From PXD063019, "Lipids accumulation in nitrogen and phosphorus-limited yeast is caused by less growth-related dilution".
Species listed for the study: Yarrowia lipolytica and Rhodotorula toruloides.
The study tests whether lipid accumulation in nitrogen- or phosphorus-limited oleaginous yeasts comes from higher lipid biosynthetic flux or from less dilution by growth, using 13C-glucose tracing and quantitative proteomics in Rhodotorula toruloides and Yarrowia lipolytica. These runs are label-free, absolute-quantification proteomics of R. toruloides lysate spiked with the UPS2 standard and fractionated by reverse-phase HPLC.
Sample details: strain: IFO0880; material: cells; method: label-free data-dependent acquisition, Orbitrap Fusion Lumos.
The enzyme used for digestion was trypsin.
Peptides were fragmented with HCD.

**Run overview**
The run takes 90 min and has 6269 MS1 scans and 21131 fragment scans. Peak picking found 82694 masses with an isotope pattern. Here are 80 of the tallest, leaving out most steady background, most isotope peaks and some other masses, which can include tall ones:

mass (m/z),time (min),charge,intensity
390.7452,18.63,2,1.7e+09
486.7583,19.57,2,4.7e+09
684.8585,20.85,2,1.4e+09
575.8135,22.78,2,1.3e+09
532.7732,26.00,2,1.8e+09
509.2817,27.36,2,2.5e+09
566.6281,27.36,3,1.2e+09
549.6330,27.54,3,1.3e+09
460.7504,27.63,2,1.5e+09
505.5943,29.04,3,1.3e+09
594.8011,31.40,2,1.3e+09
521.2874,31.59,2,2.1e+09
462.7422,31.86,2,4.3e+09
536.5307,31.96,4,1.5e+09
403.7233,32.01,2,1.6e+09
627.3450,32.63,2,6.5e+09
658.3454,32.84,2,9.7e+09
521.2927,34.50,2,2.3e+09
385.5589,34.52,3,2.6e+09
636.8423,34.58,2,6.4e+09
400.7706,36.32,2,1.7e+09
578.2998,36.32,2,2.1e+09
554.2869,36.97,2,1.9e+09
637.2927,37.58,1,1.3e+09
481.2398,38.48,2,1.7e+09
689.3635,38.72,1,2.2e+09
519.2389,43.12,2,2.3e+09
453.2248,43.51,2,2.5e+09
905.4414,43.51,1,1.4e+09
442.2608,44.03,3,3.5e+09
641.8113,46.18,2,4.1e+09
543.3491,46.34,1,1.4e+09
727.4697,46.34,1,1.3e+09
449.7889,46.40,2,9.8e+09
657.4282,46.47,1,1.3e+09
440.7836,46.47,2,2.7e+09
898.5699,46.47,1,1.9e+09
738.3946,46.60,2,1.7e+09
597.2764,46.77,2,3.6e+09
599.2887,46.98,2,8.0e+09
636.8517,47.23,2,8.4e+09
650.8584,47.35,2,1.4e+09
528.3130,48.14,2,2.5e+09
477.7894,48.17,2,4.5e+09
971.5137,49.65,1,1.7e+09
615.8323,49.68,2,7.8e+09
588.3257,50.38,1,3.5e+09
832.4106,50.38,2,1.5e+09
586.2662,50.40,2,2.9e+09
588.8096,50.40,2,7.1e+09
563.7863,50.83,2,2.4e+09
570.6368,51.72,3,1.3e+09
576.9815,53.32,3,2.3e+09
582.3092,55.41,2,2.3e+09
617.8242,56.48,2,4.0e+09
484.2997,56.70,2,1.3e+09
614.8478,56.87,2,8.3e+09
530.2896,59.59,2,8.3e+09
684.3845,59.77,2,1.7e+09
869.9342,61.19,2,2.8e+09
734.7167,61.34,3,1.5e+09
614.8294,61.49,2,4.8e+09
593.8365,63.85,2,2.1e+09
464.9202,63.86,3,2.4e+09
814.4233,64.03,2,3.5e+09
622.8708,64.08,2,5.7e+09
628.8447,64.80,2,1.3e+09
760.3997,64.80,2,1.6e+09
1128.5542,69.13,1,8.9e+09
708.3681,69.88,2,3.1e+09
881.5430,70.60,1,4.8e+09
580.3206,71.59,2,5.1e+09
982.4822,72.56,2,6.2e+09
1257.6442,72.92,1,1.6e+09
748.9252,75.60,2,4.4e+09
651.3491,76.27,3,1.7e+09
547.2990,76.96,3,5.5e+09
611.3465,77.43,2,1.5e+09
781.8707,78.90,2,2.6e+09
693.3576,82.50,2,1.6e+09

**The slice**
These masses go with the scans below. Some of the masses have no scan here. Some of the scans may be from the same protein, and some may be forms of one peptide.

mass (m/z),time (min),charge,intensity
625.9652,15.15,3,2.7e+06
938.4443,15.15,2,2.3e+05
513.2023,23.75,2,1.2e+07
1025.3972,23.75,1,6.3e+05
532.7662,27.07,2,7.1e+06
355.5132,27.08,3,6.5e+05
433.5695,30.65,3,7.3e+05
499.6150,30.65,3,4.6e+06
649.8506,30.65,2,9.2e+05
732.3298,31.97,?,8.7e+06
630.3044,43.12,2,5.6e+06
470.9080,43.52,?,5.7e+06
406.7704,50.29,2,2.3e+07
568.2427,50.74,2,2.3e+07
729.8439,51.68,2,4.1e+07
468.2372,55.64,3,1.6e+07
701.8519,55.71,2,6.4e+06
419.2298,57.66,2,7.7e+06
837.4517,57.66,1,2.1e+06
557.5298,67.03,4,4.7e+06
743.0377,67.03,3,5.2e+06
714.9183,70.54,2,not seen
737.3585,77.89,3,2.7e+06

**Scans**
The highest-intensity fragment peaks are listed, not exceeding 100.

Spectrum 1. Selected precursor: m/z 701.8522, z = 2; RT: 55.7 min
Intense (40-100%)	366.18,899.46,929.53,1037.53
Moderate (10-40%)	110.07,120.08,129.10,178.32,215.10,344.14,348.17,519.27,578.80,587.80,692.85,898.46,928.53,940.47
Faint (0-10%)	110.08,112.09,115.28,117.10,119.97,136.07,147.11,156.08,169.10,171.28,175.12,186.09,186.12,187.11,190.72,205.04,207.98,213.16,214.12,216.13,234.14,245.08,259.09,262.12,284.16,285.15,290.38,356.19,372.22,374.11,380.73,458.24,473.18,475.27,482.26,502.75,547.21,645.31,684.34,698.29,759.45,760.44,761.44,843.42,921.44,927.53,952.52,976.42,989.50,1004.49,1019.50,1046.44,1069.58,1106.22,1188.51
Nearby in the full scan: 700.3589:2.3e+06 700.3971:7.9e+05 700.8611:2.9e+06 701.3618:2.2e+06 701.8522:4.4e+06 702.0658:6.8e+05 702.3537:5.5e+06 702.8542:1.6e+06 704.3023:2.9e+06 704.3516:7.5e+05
Sequence: LDHPPDFVTFSK, probability 99%
From: 4-aminobutyrate aminotransferase (FGENESH: predicted gene_8.189, A0A0K3CHQ2)
Fragment annotation:
110.07  imm H
120.08  imm F
129.10  y1-H2O+
147.11  y1+
216.13  y2-H2O+
234.14  y2+
348.17  b3-H2O+
356.19  y6-NH3++
366.18  b3+
482.26  y4+
502.75  b9-H2O++
519.27  y9++
587.80  y10++
645.31  y11++
692.85  parent-H2O++
843.42  y7+
921.44  b8+
940.47  y8+
1004.49  b9-H2O+
1037.53  y9+

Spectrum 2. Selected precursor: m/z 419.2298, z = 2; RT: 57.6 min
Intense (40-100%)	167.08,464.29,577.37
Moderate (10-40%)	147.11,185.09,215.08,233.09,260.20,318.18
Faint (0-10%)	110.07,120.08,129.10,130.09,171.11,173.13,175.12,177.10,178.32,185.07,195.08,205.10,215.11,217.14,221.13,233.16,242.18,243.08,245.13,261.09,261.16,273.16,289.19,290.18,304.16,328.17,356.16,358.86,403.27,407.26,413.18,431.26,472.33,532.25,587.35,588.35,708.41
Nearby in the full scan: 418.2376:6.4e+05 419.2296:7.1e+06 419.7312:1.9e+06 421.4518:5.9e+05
Sequence: EMIGFIK, probability 99%
From: 4-aminobutyrate aminotransferase (FGENESH: predicted gene_8.189, A0A0K3CHQ2)
Fragment annotation:
120.08  imm F
129.10  y1-H2O+
130.09  y1-NH3+
147.11  y1+
171.11  int(IG)
177.10  int(GF-CO)
205.10  int(GF)
217.14  int(MI-CO)
233.09  a2+
233.16  int(FI-CO)
242.18  y2-H2O+
243.08  b2-H2O+
245.13  int(MI)
260.20  y2+
261.09  b2+
261.16  int(FI)
289.19  y5++
318.18  int(IGF)
356.16  b3-H2O+
407.26  y3+
413.18  b4-H2O+
431.26  int(IGFI)
464.29  y4+
577.37  y5+
708.41  y6+

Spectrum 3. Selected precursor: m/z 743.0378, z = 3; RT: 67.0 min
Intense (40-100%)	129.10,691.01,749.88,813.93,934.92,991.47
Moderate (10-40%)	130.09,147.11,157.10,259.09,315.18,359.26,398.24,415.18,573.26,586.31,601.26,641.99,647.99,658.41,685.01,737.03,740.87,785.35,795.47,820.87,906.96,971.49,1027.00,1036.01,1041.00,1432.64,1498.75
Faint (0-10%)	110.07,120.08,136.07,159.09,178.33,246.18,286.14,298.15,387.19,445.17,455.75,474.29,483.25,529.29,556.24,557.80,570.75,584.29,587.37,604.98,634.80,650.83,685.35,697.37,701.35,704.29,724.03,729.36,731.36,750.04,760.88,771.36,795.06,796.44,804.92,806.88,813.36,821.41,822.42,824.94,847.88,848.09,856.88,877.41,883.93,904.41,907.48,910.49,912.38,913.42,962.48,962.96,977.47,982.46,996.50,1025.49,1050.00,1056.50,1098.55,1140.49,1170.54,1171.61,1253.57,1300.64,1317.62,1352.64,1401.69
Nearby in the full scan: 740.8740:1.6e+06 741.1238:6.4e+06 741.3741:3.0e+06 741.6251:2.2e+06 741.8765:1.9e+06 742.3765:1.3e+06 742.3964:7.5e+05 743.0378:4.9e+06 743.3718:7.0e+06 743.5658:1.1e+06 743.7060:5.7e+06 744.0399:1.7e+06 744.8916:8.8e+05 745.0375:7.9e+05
Sequence: GVEEWKPTEGGFN[+0.9840]HAIDLVK, probability 99%
From: RHTO0S01e17216g1_1 (RHTO0S_01e17216g, A0A061AF75)
Fragment annotation:
110.07  imm H
120.08  imm F
129.10  a2+
130.09  y1-NH3+
147.11  y1+
157.10  b2+
159.09  imm W
246.18  y2+
259.09  int(EE)
286.14  b3+
315.18  int(WK)
359.26  y3+
387.19  a4+
398.24  y7++
415.18  b4+
445.17  int(EEW)
455.75  y8++
474.29  y4+
529.29  y9++
557.80  y10++
573.26  a5+
586.31  y11++
587.37  y5+
601.26  b5+
647.99  y17+++
650.83  y12++
658.41  y6+
691.01  y18+++
701.35  y13++
724.03  y19+++
729.36  b6+
737.03  parent-H2O+++
740.87  y14-H2O++
749.88  y14++
785.35  b14++
795.47  y7+
804.92  y15-H2O++
813.93  y15++
820.87  b15++
877.41  b16++
906.96  y16++
910.49  y8+
934.92  b17++
962.48  y17-H2O++
962.96  y17-NH3++
971.49  y17++
982.46  b18-H2O++
991.47  b18++
1027.00  y18-H2O++
1036.01  y18++
1041.00  b19++
1056.50  b9+
1170.54  b11+
1171.61  y11+
1300.64  y12+
1401.69  y13+
1432.64  b13+
1498.75  y14+

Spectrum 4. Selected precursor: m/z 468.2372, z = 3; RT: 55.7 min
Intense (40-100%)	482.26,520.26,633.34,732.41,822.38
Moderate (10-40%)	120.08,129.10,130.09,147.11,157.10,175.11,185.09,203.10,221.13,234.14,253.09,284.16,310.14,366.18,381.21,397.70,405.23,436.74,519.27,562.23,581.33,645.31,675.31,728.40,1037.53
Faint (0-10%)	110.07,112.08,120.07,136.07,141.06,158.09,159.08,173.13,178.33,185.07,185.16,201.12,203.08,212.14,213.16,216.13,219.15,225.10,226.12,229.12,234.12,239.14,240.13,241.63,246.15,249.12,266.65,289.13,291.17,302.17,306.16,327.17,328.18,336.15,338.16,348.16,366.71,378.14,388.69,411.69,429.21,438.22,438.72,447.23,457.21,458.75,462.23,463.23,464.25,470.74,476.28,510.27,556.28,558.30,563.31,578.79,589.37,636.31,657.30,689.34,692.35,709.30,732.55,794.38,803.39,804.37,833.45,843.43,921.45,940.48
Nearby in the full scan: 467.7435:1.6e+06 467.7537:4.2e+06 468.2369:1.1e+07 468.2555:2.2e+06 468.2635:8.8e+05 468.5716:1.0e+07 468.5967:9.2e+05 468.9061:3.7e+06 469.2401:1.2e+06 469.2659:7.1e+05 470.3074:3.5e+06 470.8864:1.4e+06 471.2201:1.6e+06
The same neutral mass as scan 1, at another charge and at about the same time. The peaks in common include that scan's y1+, y2+, y4+, y7+, y8+, y9+, y9++ and y11++.
Sequence: LDHPPDFVTFSK, probability 99%
From: 4-aminobutyrate aminotransferase (FGENESH: predicted gene_8.189, A0A0K3CHQ2)
Fragment annotation:
110.07  imm H
120.08  imm F
129.10  y1-H2O+
130.09  y1-NH3+
147.11  y1+
201.12  a2+
216.13  y2-H2O+
221.13  int(TF-CO)
225.10  int(DH-CO)
229.12  b2+
234.14  y2+
241.63  y4++
249.12  int(TF)
253.09  int(DH)
291.17  y5++
310.14  int(PPD)
338.16  b6++
348.16  b3-H2O+
366.18  b3+
381.21  y3+
411.69  b7++
457.21  int(PPDF)
462.23  parent-H2O+++
463.23  b4+
464.25  y4-H2O+
470.74  y8++
482.26  y4+
510.27  y9-H2O++
519.27  y9++
578.79  y10-H2O++
581.33  y5+
636.31  y11-H2O++
645.31  y11++
657.30  b6-H2O+
675.31  b6+
728.40  y6+
794.38  a7+
804.37  b7-H2O+
822.38  b7+
843.43  y7+
921.45  b8+
940.48  y8+
1037.53  y9+
Probably co-isolated: TTVLDVMR, charge 2, m/z 467.75; its peaks: b2+ 203.10, b3+ 302.17, y2+ 306.16, y3+ 405.23, y4+ 520.26, y5+ 633.34, y6+ 732.41, y7+ 833.45

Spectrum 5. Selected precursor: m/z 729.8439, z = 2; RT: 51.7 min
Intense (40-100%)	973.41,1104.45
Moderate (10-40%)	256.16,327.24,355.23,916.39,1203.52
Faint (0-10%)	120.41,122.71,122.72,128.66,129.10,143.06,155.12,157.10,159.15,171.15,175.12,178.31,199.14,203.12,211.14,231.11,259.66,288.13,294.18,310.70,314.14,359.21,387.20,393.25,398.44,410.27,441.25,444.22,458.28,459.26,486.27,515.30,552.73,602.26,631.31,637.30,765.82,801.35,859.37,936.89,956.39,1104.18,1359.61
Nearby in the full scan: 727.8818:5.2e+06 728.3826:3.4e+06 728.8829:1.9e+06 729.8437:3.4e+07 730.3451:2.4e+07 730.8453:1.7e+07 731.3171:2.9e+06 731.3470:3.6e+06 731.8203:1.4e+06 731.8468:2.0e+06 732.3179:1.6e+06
Sequence: VGVVMGGC[+125.0477]GDNAVR, probability 99%
From: 4-aminobutyrate aminotransferase (FGENESH: predicted gene_8.189, A0A0K3CHQ2)
Fragment annotation:
129.10  a2+
157.10  b2+
171.15  int(VV-CO)
175.12  y1+
199.14  int(VV)
203.12  int(VM-CO)
231.11  int(VM)
256.16  b3+
288.13  int(VMG)
327.24  a4+
355.23  b4+
387.20  int(GVVM)
458.28  a5+
459.26  y4+
486.27  b5+
552.73  y10++
602.26  y11++
631.31  y6+
859.37  y7+
916.39  y8+
956.39  y9-NH3+
973.41  y9+
1104.45  y10+
1203.52  y11+
1359.61  y13+

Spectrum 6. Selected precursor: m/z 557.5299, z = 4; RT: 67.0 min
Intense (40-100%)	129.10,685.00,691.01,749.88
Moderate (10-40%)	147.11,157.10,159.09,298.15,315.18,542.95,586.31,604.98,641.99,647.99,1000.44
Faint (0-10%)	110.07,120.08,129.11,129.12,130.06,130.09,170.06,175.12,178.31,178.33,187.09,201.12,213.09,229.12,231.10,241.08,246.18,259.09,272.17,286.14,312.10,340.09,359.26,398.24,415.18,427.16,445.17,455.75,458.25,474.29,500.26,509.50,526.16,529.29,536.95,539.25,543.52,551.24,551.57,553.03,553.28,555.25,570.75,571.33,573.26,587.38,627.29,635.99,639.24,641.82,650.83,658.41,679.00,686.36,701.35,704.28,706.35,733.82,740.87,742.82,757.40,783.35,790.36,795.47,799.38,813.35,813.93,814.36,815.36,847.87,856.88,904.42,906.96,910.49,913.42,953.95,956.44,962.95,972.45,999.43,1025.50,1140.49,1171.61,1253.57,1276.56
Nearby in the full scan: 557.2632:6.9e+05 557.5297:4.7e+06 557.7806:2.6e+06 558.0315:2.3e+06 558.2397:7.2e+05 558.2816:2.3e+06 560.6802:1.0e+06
Same neutral mass as scan 3, in a different charge state and at about the same time. The peaks in common include scan 3's y11++, y12++, y13++, y14++, y15++, y16++, y17+++ and y18+++.
Sequence: GVEEWKPTEGGFN[+0.9840]HAIDLVK, probability 99%
From: RHTO0S01e17216g1_1 (RHTO0S_01e17216g, A0A061AF75)
Fragment annotation:
110.07  imm H
120.08  imm F
129.10  a2+
130.09  y1-NH3+
147.11  y1+
157.10  b2+
159.09  imm W
201.12  int(VE-CO)
213.09  int(TE-H2O)
229.12  int(VE)
231.10  int(TE)
241.08  int(EE-H2O)
246.18  y2+
259.09  int(EE)
286.14  b3+
315.18  int(WK)
359.26  y3+
398.24  y7++
415.18  b4+
427.16  int(EEW-H2O)
445.17  int(EEW)
455.75  y8++
474.29  y4+
500.26  y14+++
529.29  y9++
542.95  y15+++
553.03  parent-H2O++++
553.28  parent-NH3++++
573.26  int(EEWK)
586.31  y11++
587.38  y5+
604.98  y16+++
641.82  y12-H2O++
647.99  y17+++
650.83  y12++
658.41  y6+
691.01  y18+++
701.35  y13++
740.87  y14-H2O++
749.88  y14++
795.47  y7+
813.93  y15++
906.96  y16++
910.49  y8+
1171.61  y11+

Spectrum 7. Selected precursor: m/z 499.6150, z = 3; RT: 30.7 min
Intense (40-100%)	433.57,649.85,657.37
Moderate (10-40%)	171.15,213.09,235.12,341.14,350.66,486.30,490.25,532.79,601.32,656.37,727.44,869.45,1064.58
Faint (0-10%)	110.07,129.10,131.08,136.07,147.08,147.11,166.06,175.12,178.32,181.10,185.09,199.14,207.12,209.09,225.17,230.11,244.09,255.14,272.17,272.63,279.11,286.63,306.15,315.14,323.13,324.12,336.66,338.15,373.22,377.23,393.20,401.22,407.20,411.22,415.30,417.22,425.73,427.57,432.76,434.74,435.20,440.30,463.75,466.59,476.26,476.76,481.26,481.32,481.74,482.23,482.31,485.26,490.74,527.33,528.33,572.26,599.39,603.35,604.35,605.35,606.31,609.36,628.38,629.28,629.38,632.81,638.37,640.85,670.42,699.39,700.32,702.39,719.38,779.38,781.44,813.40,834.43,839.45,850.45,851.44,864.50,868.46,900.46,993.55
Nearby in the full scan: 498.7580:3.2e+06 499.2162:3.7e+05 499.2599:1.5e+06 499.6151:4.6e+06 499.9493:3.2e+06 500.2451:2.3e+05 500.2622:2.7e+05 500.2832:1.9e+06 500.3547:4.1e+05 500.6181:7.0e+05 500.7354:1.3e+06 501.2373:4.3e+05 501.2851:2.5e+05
Sequence: VVPHAEHGAILTPR, probability 99%
From: Proteophosphoglycan ppg4 (FGENESH: predicted gene_9.152, A0A0K3CKI1)
Fragment annotation:
110.07  imm H
171.15  a2+
175.12  y1+
199.14  b2+
255.14  y2-NH3+
272.17  y2+
306.15  int(PHA)
338.15  int(HAE)
373.22  y3+
401.22  y11+++
432.76  y8++
433.57  y12+++
435.20  int(PHAE)
466.59  y13+++
486.30  y4+
532.79  y10++
572.26  int(PHAEH)
599.39  y5+
601.32  y11++
629.28  int(PHAEHG)
640.85  y12-H2O++
649.85  y12++
670.42  y6+
699.39  y13++
727.44  y7+
864.50  y8+
993.55  y9+
1064.58  y10+

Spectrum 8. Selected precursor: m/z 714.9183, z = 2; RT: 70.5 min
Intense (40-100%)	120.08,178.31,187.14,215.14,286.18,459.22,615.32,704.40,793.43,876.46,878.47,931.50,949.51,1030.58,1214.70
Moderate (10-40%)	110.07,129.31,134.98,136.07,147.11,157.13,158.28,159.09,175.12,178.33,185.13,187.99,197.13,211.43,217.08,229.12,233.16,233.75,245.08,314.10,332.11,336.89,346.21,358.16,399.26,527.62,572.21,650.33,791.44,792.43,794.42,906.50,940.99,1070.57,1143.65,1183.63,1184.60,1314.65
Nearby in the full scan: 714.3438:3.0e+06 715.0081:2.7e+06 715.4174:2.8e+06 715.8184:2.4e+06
Sequence: TIALVEETIIAQK, probability 95%
From: 4-aminobutyrate aminotransferase (FGENESH: predicted gene_8.189, A0A0K3CHQ2)
Fragment annotation:
147.11  y1+
187.14  a2+
197.13  b2-H2O+
215.14  b2+
286.18  b3+
346.21  y3+
399.26  b4+
931.50  y8+
1030.58  y9+
1143.65  y10+
1214.70  y11+

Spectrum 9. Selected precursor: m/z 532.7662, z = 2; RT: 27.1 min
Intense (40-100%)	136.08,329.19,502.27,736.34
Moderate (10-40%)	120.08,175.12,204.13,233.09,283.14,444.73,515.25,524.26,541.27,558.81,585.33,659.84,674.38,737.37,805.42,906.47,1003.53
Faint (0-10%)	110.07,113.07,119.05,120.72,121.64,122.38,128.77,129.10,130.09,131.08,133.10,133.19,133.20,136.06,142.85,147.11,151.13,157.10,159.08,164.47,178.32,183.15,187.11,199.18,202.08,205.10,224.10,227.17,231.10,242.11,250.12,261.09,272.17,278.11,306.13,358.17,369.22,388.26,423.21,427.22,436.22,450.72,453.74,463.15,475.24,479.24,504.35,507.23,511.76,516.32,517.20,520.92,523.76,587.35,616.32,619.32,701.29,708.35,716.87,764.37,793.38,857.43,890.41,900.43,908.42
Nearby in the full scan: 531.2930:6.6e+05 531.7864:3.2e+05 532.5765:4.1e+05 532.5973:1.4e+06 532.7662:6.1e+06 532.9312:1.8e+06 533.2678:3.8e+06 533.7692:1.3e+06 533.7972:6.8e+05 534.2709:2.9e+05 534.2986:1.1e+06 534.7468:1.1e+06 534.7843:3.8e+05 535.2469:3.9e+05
Sequence: FYGRPDGPR, probability 90%
From: BY PROTMAP: gi|472586985|gb|EMS24484.1| phosphatase activator [Rhodosporidium toruloides NP11] gi|647394830|emb|CDR36064.1| RHTO0S01e13410g1_1 [Rhodosporidium toruloides] (FGENESH: predicted gene_2.311, A0A0K3CDQ1)
Fragment annotation:
120.08  imm F
136.08  imm Y
175.12  y1+
272.17  y2+
283.14  a2+
329.19  y3+
450.72  y8-NH3++
507.23  b4-NH3+
523.76  parent-H2O++
524.26  b4+
541.27  y5+
736.34  b6+
737.37  y7-NH3+
890.41  b8+
900.43  y8-NH3+

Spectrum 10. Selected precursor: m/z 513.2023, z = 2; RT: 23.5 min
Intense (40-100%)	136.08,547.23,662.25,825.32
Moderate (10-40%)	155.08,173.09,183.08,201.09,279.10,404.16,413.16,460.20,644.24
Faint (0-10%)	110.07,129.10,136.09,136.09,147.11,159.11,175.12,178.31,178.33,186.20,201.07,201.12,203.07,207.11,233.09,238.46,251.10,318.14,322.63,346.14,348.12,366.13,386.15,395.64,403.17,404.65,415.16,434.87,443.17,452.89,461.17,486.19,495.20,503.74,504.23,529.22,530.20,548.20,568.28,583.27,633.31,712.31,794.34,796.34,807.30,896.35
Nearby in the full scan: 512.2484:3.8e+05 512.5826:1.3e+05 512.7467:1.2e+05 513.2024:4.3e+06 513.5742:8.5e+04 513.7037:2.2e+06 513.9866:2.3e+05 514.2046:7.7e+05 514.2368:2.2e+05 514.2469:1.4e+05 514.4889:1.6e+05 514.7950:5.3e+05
Sequence: EAYDSGC[+125.0477]R, probability 99%
From: RHTO0S01e17216g1_1 (RHTO0S_01e17216g, A0A061AF75)
Fragment annotation:
136.08  imm Y
173.09  a2+
175.12  y1+
183.08  b2-H2O+
201.09  b2+
203.07  int(DS)
251.10  int(YD-CO)
279.10  int(YD)
322.63  y5-H2O++
346.14  b3-H2O+
348.12  int(YDS-H2O)
366.13  int(YDS)
386.15  y2-NH3+
403.17  y2+
404.16  y6-H2O++
404.65  y6-NH3++
413.16  y6++
443.17  y3-NH3+
460.20  y3+
461.17  b4-H2O+
529.22  y4-H2O+
530.20  y4-NH3+
547.23  y4+
548.20  b5-H2O+
644.24  y5-H2O+
662.25  y5+
807.30  y6-H2O+
825.32  y6+
896.35  y7+

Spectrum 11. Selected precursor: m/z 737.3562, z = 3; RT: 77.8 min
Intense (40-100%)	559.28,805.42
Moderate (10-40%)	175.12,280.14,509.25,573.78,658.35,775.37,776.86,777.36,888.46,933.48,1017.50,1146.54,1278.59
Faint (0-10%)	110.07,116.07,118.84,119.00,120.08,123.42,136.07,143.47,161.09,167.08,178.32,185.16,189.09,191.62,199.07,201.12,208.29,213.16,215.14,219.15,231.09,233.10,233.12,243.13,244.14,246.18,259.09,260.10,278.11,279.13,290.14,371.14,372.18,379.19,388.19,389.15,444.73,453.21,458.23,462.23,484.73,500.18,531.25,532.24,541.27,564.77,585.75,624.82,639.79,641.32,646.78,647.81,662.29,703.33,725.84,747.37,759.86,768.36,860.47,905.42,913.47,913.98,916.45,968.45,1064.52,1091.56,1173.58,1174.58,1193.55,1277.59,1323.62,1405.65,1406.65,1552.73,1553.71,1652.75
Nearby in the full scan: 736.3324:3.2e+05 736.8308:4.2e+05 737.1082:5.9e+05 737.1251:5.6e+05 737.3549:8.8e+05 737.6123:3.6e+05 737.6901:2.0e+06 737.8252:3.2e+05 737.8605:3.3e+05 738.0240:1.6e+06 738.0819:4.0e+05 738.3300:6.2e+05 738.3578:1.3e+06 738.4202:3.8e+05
Sequence: SRGTEMLLEEMQFVPTADR, probability 99%
From: RHTO0S01e17216g1_1 (RHTO0S_01e17216g, A0A061AF75)
Fragment annotation:
120.08  imm F
175.12  y1+
215.14  int(LE-CO)
243.13  int(LE)
244.14  b2+
259.09  int(EE)
260.10  int(MQ)
280.14  y5++
290.14  y2+
371.14  int(EMQ-H2O)
372.18  int(LEE)
379.19  b7-H2O++
388.19  b7++
389.15  int(EMQ)
444.73  b8++
458.23  y8-H2O++
462.23  y4+
509.25  b9++
531.25  b5+
541.27  y5-H2O+
559.28  y5+
564.77  b10-H2O++
573.78  b10++
641.32  y6-NH3+
658.35  y6+
662.29  b6+
703.33  b12++
775.37  b7+
776.86  b13++
777.36  b13++ isotope
805.42  y7+
860.47  a8+
888.46  b8+
916.45  y8-NH3+
933.48  y8+
1017.50  b9+
1064.52  y9+
1146.54  b10+
1193.55  y10+
1277.59  b11+
1278.59  b11+ isotope
1405.65  b12+
1406.65  b12+ isotope
1552.73  b13+

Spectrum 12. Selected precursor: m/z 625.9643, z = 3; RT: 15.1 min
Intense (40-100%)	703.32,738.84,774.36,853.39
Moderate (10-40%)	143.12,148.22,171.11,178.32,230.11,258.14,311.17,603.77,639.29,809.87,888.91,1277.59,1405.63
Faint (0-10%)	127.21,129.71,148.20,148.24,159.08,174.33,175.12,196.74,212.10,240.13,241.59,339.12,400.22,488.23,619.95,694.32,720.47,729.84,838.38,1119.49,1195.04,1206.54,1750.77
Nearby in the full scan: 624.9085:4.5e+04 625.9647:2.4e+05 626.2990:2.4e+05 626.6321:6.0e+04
Sequence: VASAAAGAASGSHTDSTTGTR, probability 99%
From: Allergen (FGENESH: predicted gene_8.190, A0A0K3CFI0)
Fragment annotation:
143.12  a2+
159.08  int(AS)
171.11  b2+
175.12  y1+
230.11  int(ASA)
240.13  b3-H2O+
258.14  b3+
311.17  b4-H2O+
400.22  b5+
488.23  y9++
603.77  y12++
619.95  parent-H2O+++
639.29  y13++
694.32  y15-H2O++
703.32  y15++
729.84  y16-H2O++
738.84  y16++
774.36  y17++
809.87  y18++
838.38  y8+
853.39  y19++
888.91  y20++
1119.49  y11+
1206.54  y12+
1277.59  y13+
1405.63  y15+

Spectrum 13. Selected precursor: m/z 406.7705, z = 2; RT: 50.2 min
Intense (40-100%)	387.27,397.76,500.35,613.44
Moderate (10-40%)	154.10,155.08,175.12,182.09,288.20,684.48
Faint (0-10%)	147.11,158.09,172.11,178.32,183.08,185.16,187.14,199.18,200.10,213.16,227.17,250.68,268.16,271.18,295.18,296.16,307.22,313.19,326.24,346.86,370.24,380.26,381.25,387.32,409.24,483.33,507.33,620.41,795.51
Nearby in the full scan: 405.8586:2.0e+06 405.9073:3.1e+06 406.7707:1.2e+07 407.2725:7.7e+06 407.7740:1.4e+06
Sequence: QAIIVLR, probability 99%
From: BY PROTMAP: gi|472586985|gb|EMS24484.1| phosphatase activator [Rhodosporidium toruloides NP11] gi|647394830|emb|CDR36064.1| RHTO0S01e13410g1_1 [Rhodosporidium toruloides] (FGENESH: predicted gene_2.311, A0A0K3CDQ1)
Fragment annotation:
158.09  y1-NH3+
172.11  a2+
175.12  y1+
182.09  b2-H2O+
183.08  b2-NH3+
185.16  int(IV-CO)
199.18  int(II-CO)
200.10  b2+
213.16  int(IV)
227.17  int(II)
250.68  y4++
271.18  y2-NH3+
288.20  y2+
295.18  b3-H2O+
296.16  b3-NH3+
307.22  y5++
313.19  b3+
326.24  int(IIV)
370.24  y3-NH3+
387.27  y3+
397.76  parent-H2O++
409.24  b4-NH3+
483.33  y4-NH3+
500.35  y4+
507.33  b5-H2O+
613.44  y5+
620.41  b6-H2O+
684.48  y6+

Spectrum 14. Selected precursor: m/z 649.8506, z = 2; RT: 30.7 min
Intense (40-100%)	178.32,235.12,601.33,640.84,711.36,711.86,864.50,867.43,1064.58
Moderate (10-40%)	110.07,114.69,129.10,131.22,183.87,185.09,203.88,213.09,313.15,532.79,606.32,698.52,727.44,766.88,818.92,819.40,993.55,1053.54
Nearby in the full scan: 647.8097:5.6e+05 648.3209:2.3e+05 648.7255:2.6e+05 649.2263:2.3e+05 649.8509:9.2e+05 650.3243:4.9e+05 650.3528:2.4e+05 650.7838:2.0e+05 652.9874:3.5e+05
Against scan 7, this peptide measures about 198.14 Da lighter. The two peak together, so the shorter may have broken off the longer in the ion source. The peaks in common include scan 7's y7+, y8+, y9+, y10+, y10++ and y11++.
Sequence: PHAEHGAILTPR, probability 90%
From: Proteophosphoglycan ppg4 (FGENESH: predicted gene_9.152, A0A0K3CKI1)
Fragment annotation:
110.07  imm H
235.12  b2+
532.79  y10++
601.33  y11++
640.84  parent-H2O++
727.44  y7+
864.50  y8+
993.55  y9+
1064.58  y10+

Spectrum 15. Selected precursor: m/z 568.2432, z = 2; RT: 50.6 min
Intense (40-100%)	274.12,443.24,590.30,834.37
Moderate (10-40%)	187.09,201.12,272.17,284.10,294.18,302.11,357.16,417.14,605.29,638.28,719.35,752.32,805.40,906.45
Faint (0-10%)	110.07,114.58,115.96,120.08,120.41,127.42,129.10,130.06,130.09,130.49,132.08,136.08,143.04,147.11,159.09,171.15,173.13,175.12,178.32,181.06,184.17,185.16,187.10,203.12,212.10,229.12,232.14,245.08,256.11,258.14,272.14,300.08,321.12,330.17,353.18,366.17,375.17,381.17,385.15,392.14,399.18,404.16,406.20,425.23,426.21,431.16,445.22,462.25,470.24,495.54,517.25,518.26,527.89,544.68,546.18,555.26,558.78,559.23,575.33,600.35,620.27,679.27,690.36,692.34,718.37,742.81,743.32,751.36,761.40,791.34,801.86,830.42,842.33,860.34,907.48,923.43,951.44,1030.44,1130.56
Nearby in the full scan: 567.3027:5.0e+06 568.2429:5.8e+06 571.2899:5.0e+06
Sequence: DWDEFPNGR, probability 99%
From: RHTO0S01e17216g1_1 (RHTO0S_01e17216g, A0A061AF75)
Fragment annotation:
120.08  imm F
159.09  imm W
175.12  y1+
212.10  int(PN)
232.14  y2+
245.08  int(DE)
274.12  a2+
284.10  b2-H2O+
302.11  b2+
392.14  int(DEF)
417.14  b3+
425.23  y4-H2O+
426.21  y4-NH3+
431.16  int(WDE)
443.24  y4+
546.18  b4+
590.30  y5+
719.35  y6+
834.37  y7+

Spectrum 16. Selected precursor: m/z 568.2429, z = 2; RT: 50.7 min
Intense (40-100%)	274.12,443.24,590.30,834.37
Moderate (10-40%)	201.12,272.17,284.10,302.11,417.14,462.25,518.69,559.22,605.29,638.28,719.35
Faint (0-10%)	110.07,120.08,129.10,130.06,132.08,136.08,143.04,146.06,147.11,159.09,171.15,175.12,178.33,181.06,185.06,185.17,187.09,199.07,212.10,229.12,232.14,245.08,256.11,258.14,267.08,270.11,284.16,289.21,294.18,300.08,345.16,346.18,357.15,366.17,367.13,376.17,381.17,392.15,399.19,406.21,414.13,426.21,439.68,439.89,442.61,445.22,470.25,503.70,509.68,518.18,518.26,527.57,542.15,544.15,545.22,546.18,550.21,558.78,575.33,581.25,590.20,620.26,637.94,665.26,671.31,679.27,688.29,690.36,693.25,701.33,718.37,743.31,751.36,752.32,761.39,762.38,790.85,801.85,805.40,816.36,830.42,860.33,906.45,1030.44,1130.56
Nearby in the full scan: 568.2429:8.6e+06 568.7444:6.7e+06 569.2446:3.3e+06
The same precursor as scan 15 and at about the same time. Recurring here: scan 15's b3+, b4+, y1+, y2+, y4+, y5+, y6+ and y7+.
Sequence: DWDEFPNGR, probability 99%
From: RHTO0S01e17216g1_1 (RHTO0S_01e17216g, A0A061AF75)
Fragment annotation:
120.08  imm F
159.09  imm W
175.12  y1+
212.10  int(PN)
232.14  y2+
245.08  int(DE)
274.12  a2+
284.10  b2-H2O+
302.11  b2+
346.18  y3+
392.15  int(DEF)
417.14  b3+
426.21  y4-NH3+
443.24  y4+
546.18  b4+
590.30  y5+
693.25  b5+
701.33  y6-H2O+
719.35  y6+
816.36  y7-H2O+
834.37  y7+

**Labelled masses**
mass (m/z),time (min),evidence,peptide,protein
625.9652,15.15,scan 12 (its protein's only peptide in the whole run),VASAAAGAASGSHTDSTTGTR,Allergen (A0A0K3CFI0) (rests on one peptide)
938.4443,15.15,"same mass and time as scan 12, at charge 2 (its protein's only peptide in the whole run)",VASAAAGAASGSHTDSTTGTR,Allergen (A0A0K3CFI0) (rests on one peptide)
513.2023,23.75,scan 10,EAYDSGC[+125.0477]R,RHTO0S01e17216g1_1 (A0A061AF75)
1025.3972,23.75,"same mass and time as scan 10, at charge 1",EAYDSGC[+125.0477]R,RHTO0S01e17216g1_1 (A0A061AF75)
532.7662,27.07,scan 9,FYGRPDGPR,BY PROTMAP: gi|472586985|gb|EMS24484.1| phosphatase activator [Rhodosporidium toruloides NP11] gi|647394830|emb|CDR36064.1| RHTO0S01e13410g1_1 [Rhodosporidium toruloides] (A0A0K3CDQ1)
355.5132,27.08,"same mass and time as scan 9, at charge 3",FYGRPDGPR,BY PROTMAP: gi|472586985|gb|EMS24484.1| phosphatase activator [Rhodosporidium toruloides NP11] gi|647394830|emb|CDR36064.1| RHTO0S01e13410g1_1 [Rhodosporidium toruloides] (A0A0K3CDQ1)
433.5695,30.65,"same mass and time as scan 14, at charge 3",PHAEHGAILTPR,Proteophosphoglycan ppg4 (A0A0K3CKI1)
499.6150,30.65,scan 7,VVPHAEHGAILTPR,Proteophosphoglycan ppg4 (A0A0K3CKI1)
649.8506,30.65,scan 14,PHAEHGAILTPR,Proteophosphoglycan ppg4 (A0A0K3CKI1)
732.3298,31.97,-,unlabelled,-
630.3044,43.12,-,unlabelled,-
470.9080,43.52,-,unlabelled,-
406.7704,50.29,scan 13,QAIIVLR,BY PROTMAP: gi|472586985|gb|EMS24484.1| phosphatase activator [Rhodosporidium toruloides NP11] gi|647394830|emb|CDR36064.1| RHTO0S01e13410g1_1 [Rhodosporidium toruloides] (A0A0K3CDQ1)
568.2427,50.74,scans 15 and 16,DWDEFPNGR,RHTO0S01e17216g1_1 (A0A061AF75)
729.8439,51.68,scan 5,VGVVMGGC[+125.0477]GDNAVR,4-aminobutyrate aminotransferase (A0A0K3CHQ2)
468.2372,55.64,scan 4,LDHPPDFVTFSK,4-aminobutyrate aminotransferase (A0A0K3CHQ2)
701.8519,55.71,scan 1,LDHPPDFVTFSK,4-aminobutyrate aminotransferase (A0A0K3CHQ2)
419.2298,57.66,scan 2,EMIGFIK,4-aminobutyrate aminotransferase (A0A0K3CHQ2)
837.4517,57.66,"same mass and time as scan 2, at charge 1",EMIGFIK,4-aminobutyrate aminotransferase (A0A0K3CHQ2)
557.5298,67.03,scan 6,GVEEWKPTEGGFN[+0.9840]HAIDLVK,RHTO0S01e17216g1_1 (A0A061AF75)
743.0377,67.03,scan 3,GVEEWKPTEGGFN[+0.9840]HAIDLVK,RHTO0S01e17216g1_1 (A0A061AF75)
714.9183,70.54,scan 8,TIALVEETIIAQK,4-aminobutyrate aminotransferase (A0A0K3CHQ2)
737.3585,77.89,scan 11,SRGTEMLLEEMQFVPTADR,RHTO0S01e17216g1_1 (A0A061AF75)

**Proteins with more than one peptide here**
- Scans 1, 2, 4, 5 and 8: 4 peptides of 4-aminobutyrate aminotransferase (FGENESH: predicted gene_8.189, A0A0K3CHQ2). These scans cover residues 274-286, 353-364, 401-407 and 469-482 of its 509 residues.
- Scans 3, 6, 10, 11, 15 and 16: 4 peptides of RHTO0S01e17216g1_1 (RHTO0S_01e17216g, A0A061AF75). These scans cover residues 99-106, 118-137, 284-302 and 339-347 of its 599 residues.
- Scans 7 and 14: 2 peptides of Proteophosphoglycan ppg4 (FGENESH: predicted gene_9.152, A0A0K3CKI1). These scans cover residues 670-683 of its 713 residues.
- Scans 9 and 13: 2 peptides of BY PROTMAP: gi|472586985|gb|EMS24484.1| phosphatase activator [Rhodosporidium toruloides NP11] gi|647394830|emb|CDR36064.1| RHTO0S01e13410g1_1 [Rhodosporidium toruloides] (FGENESH: predicted gene_2.311, A0A0K3CDQ1). These scans cover residues 86-94 and 116-122 of its 316 residues.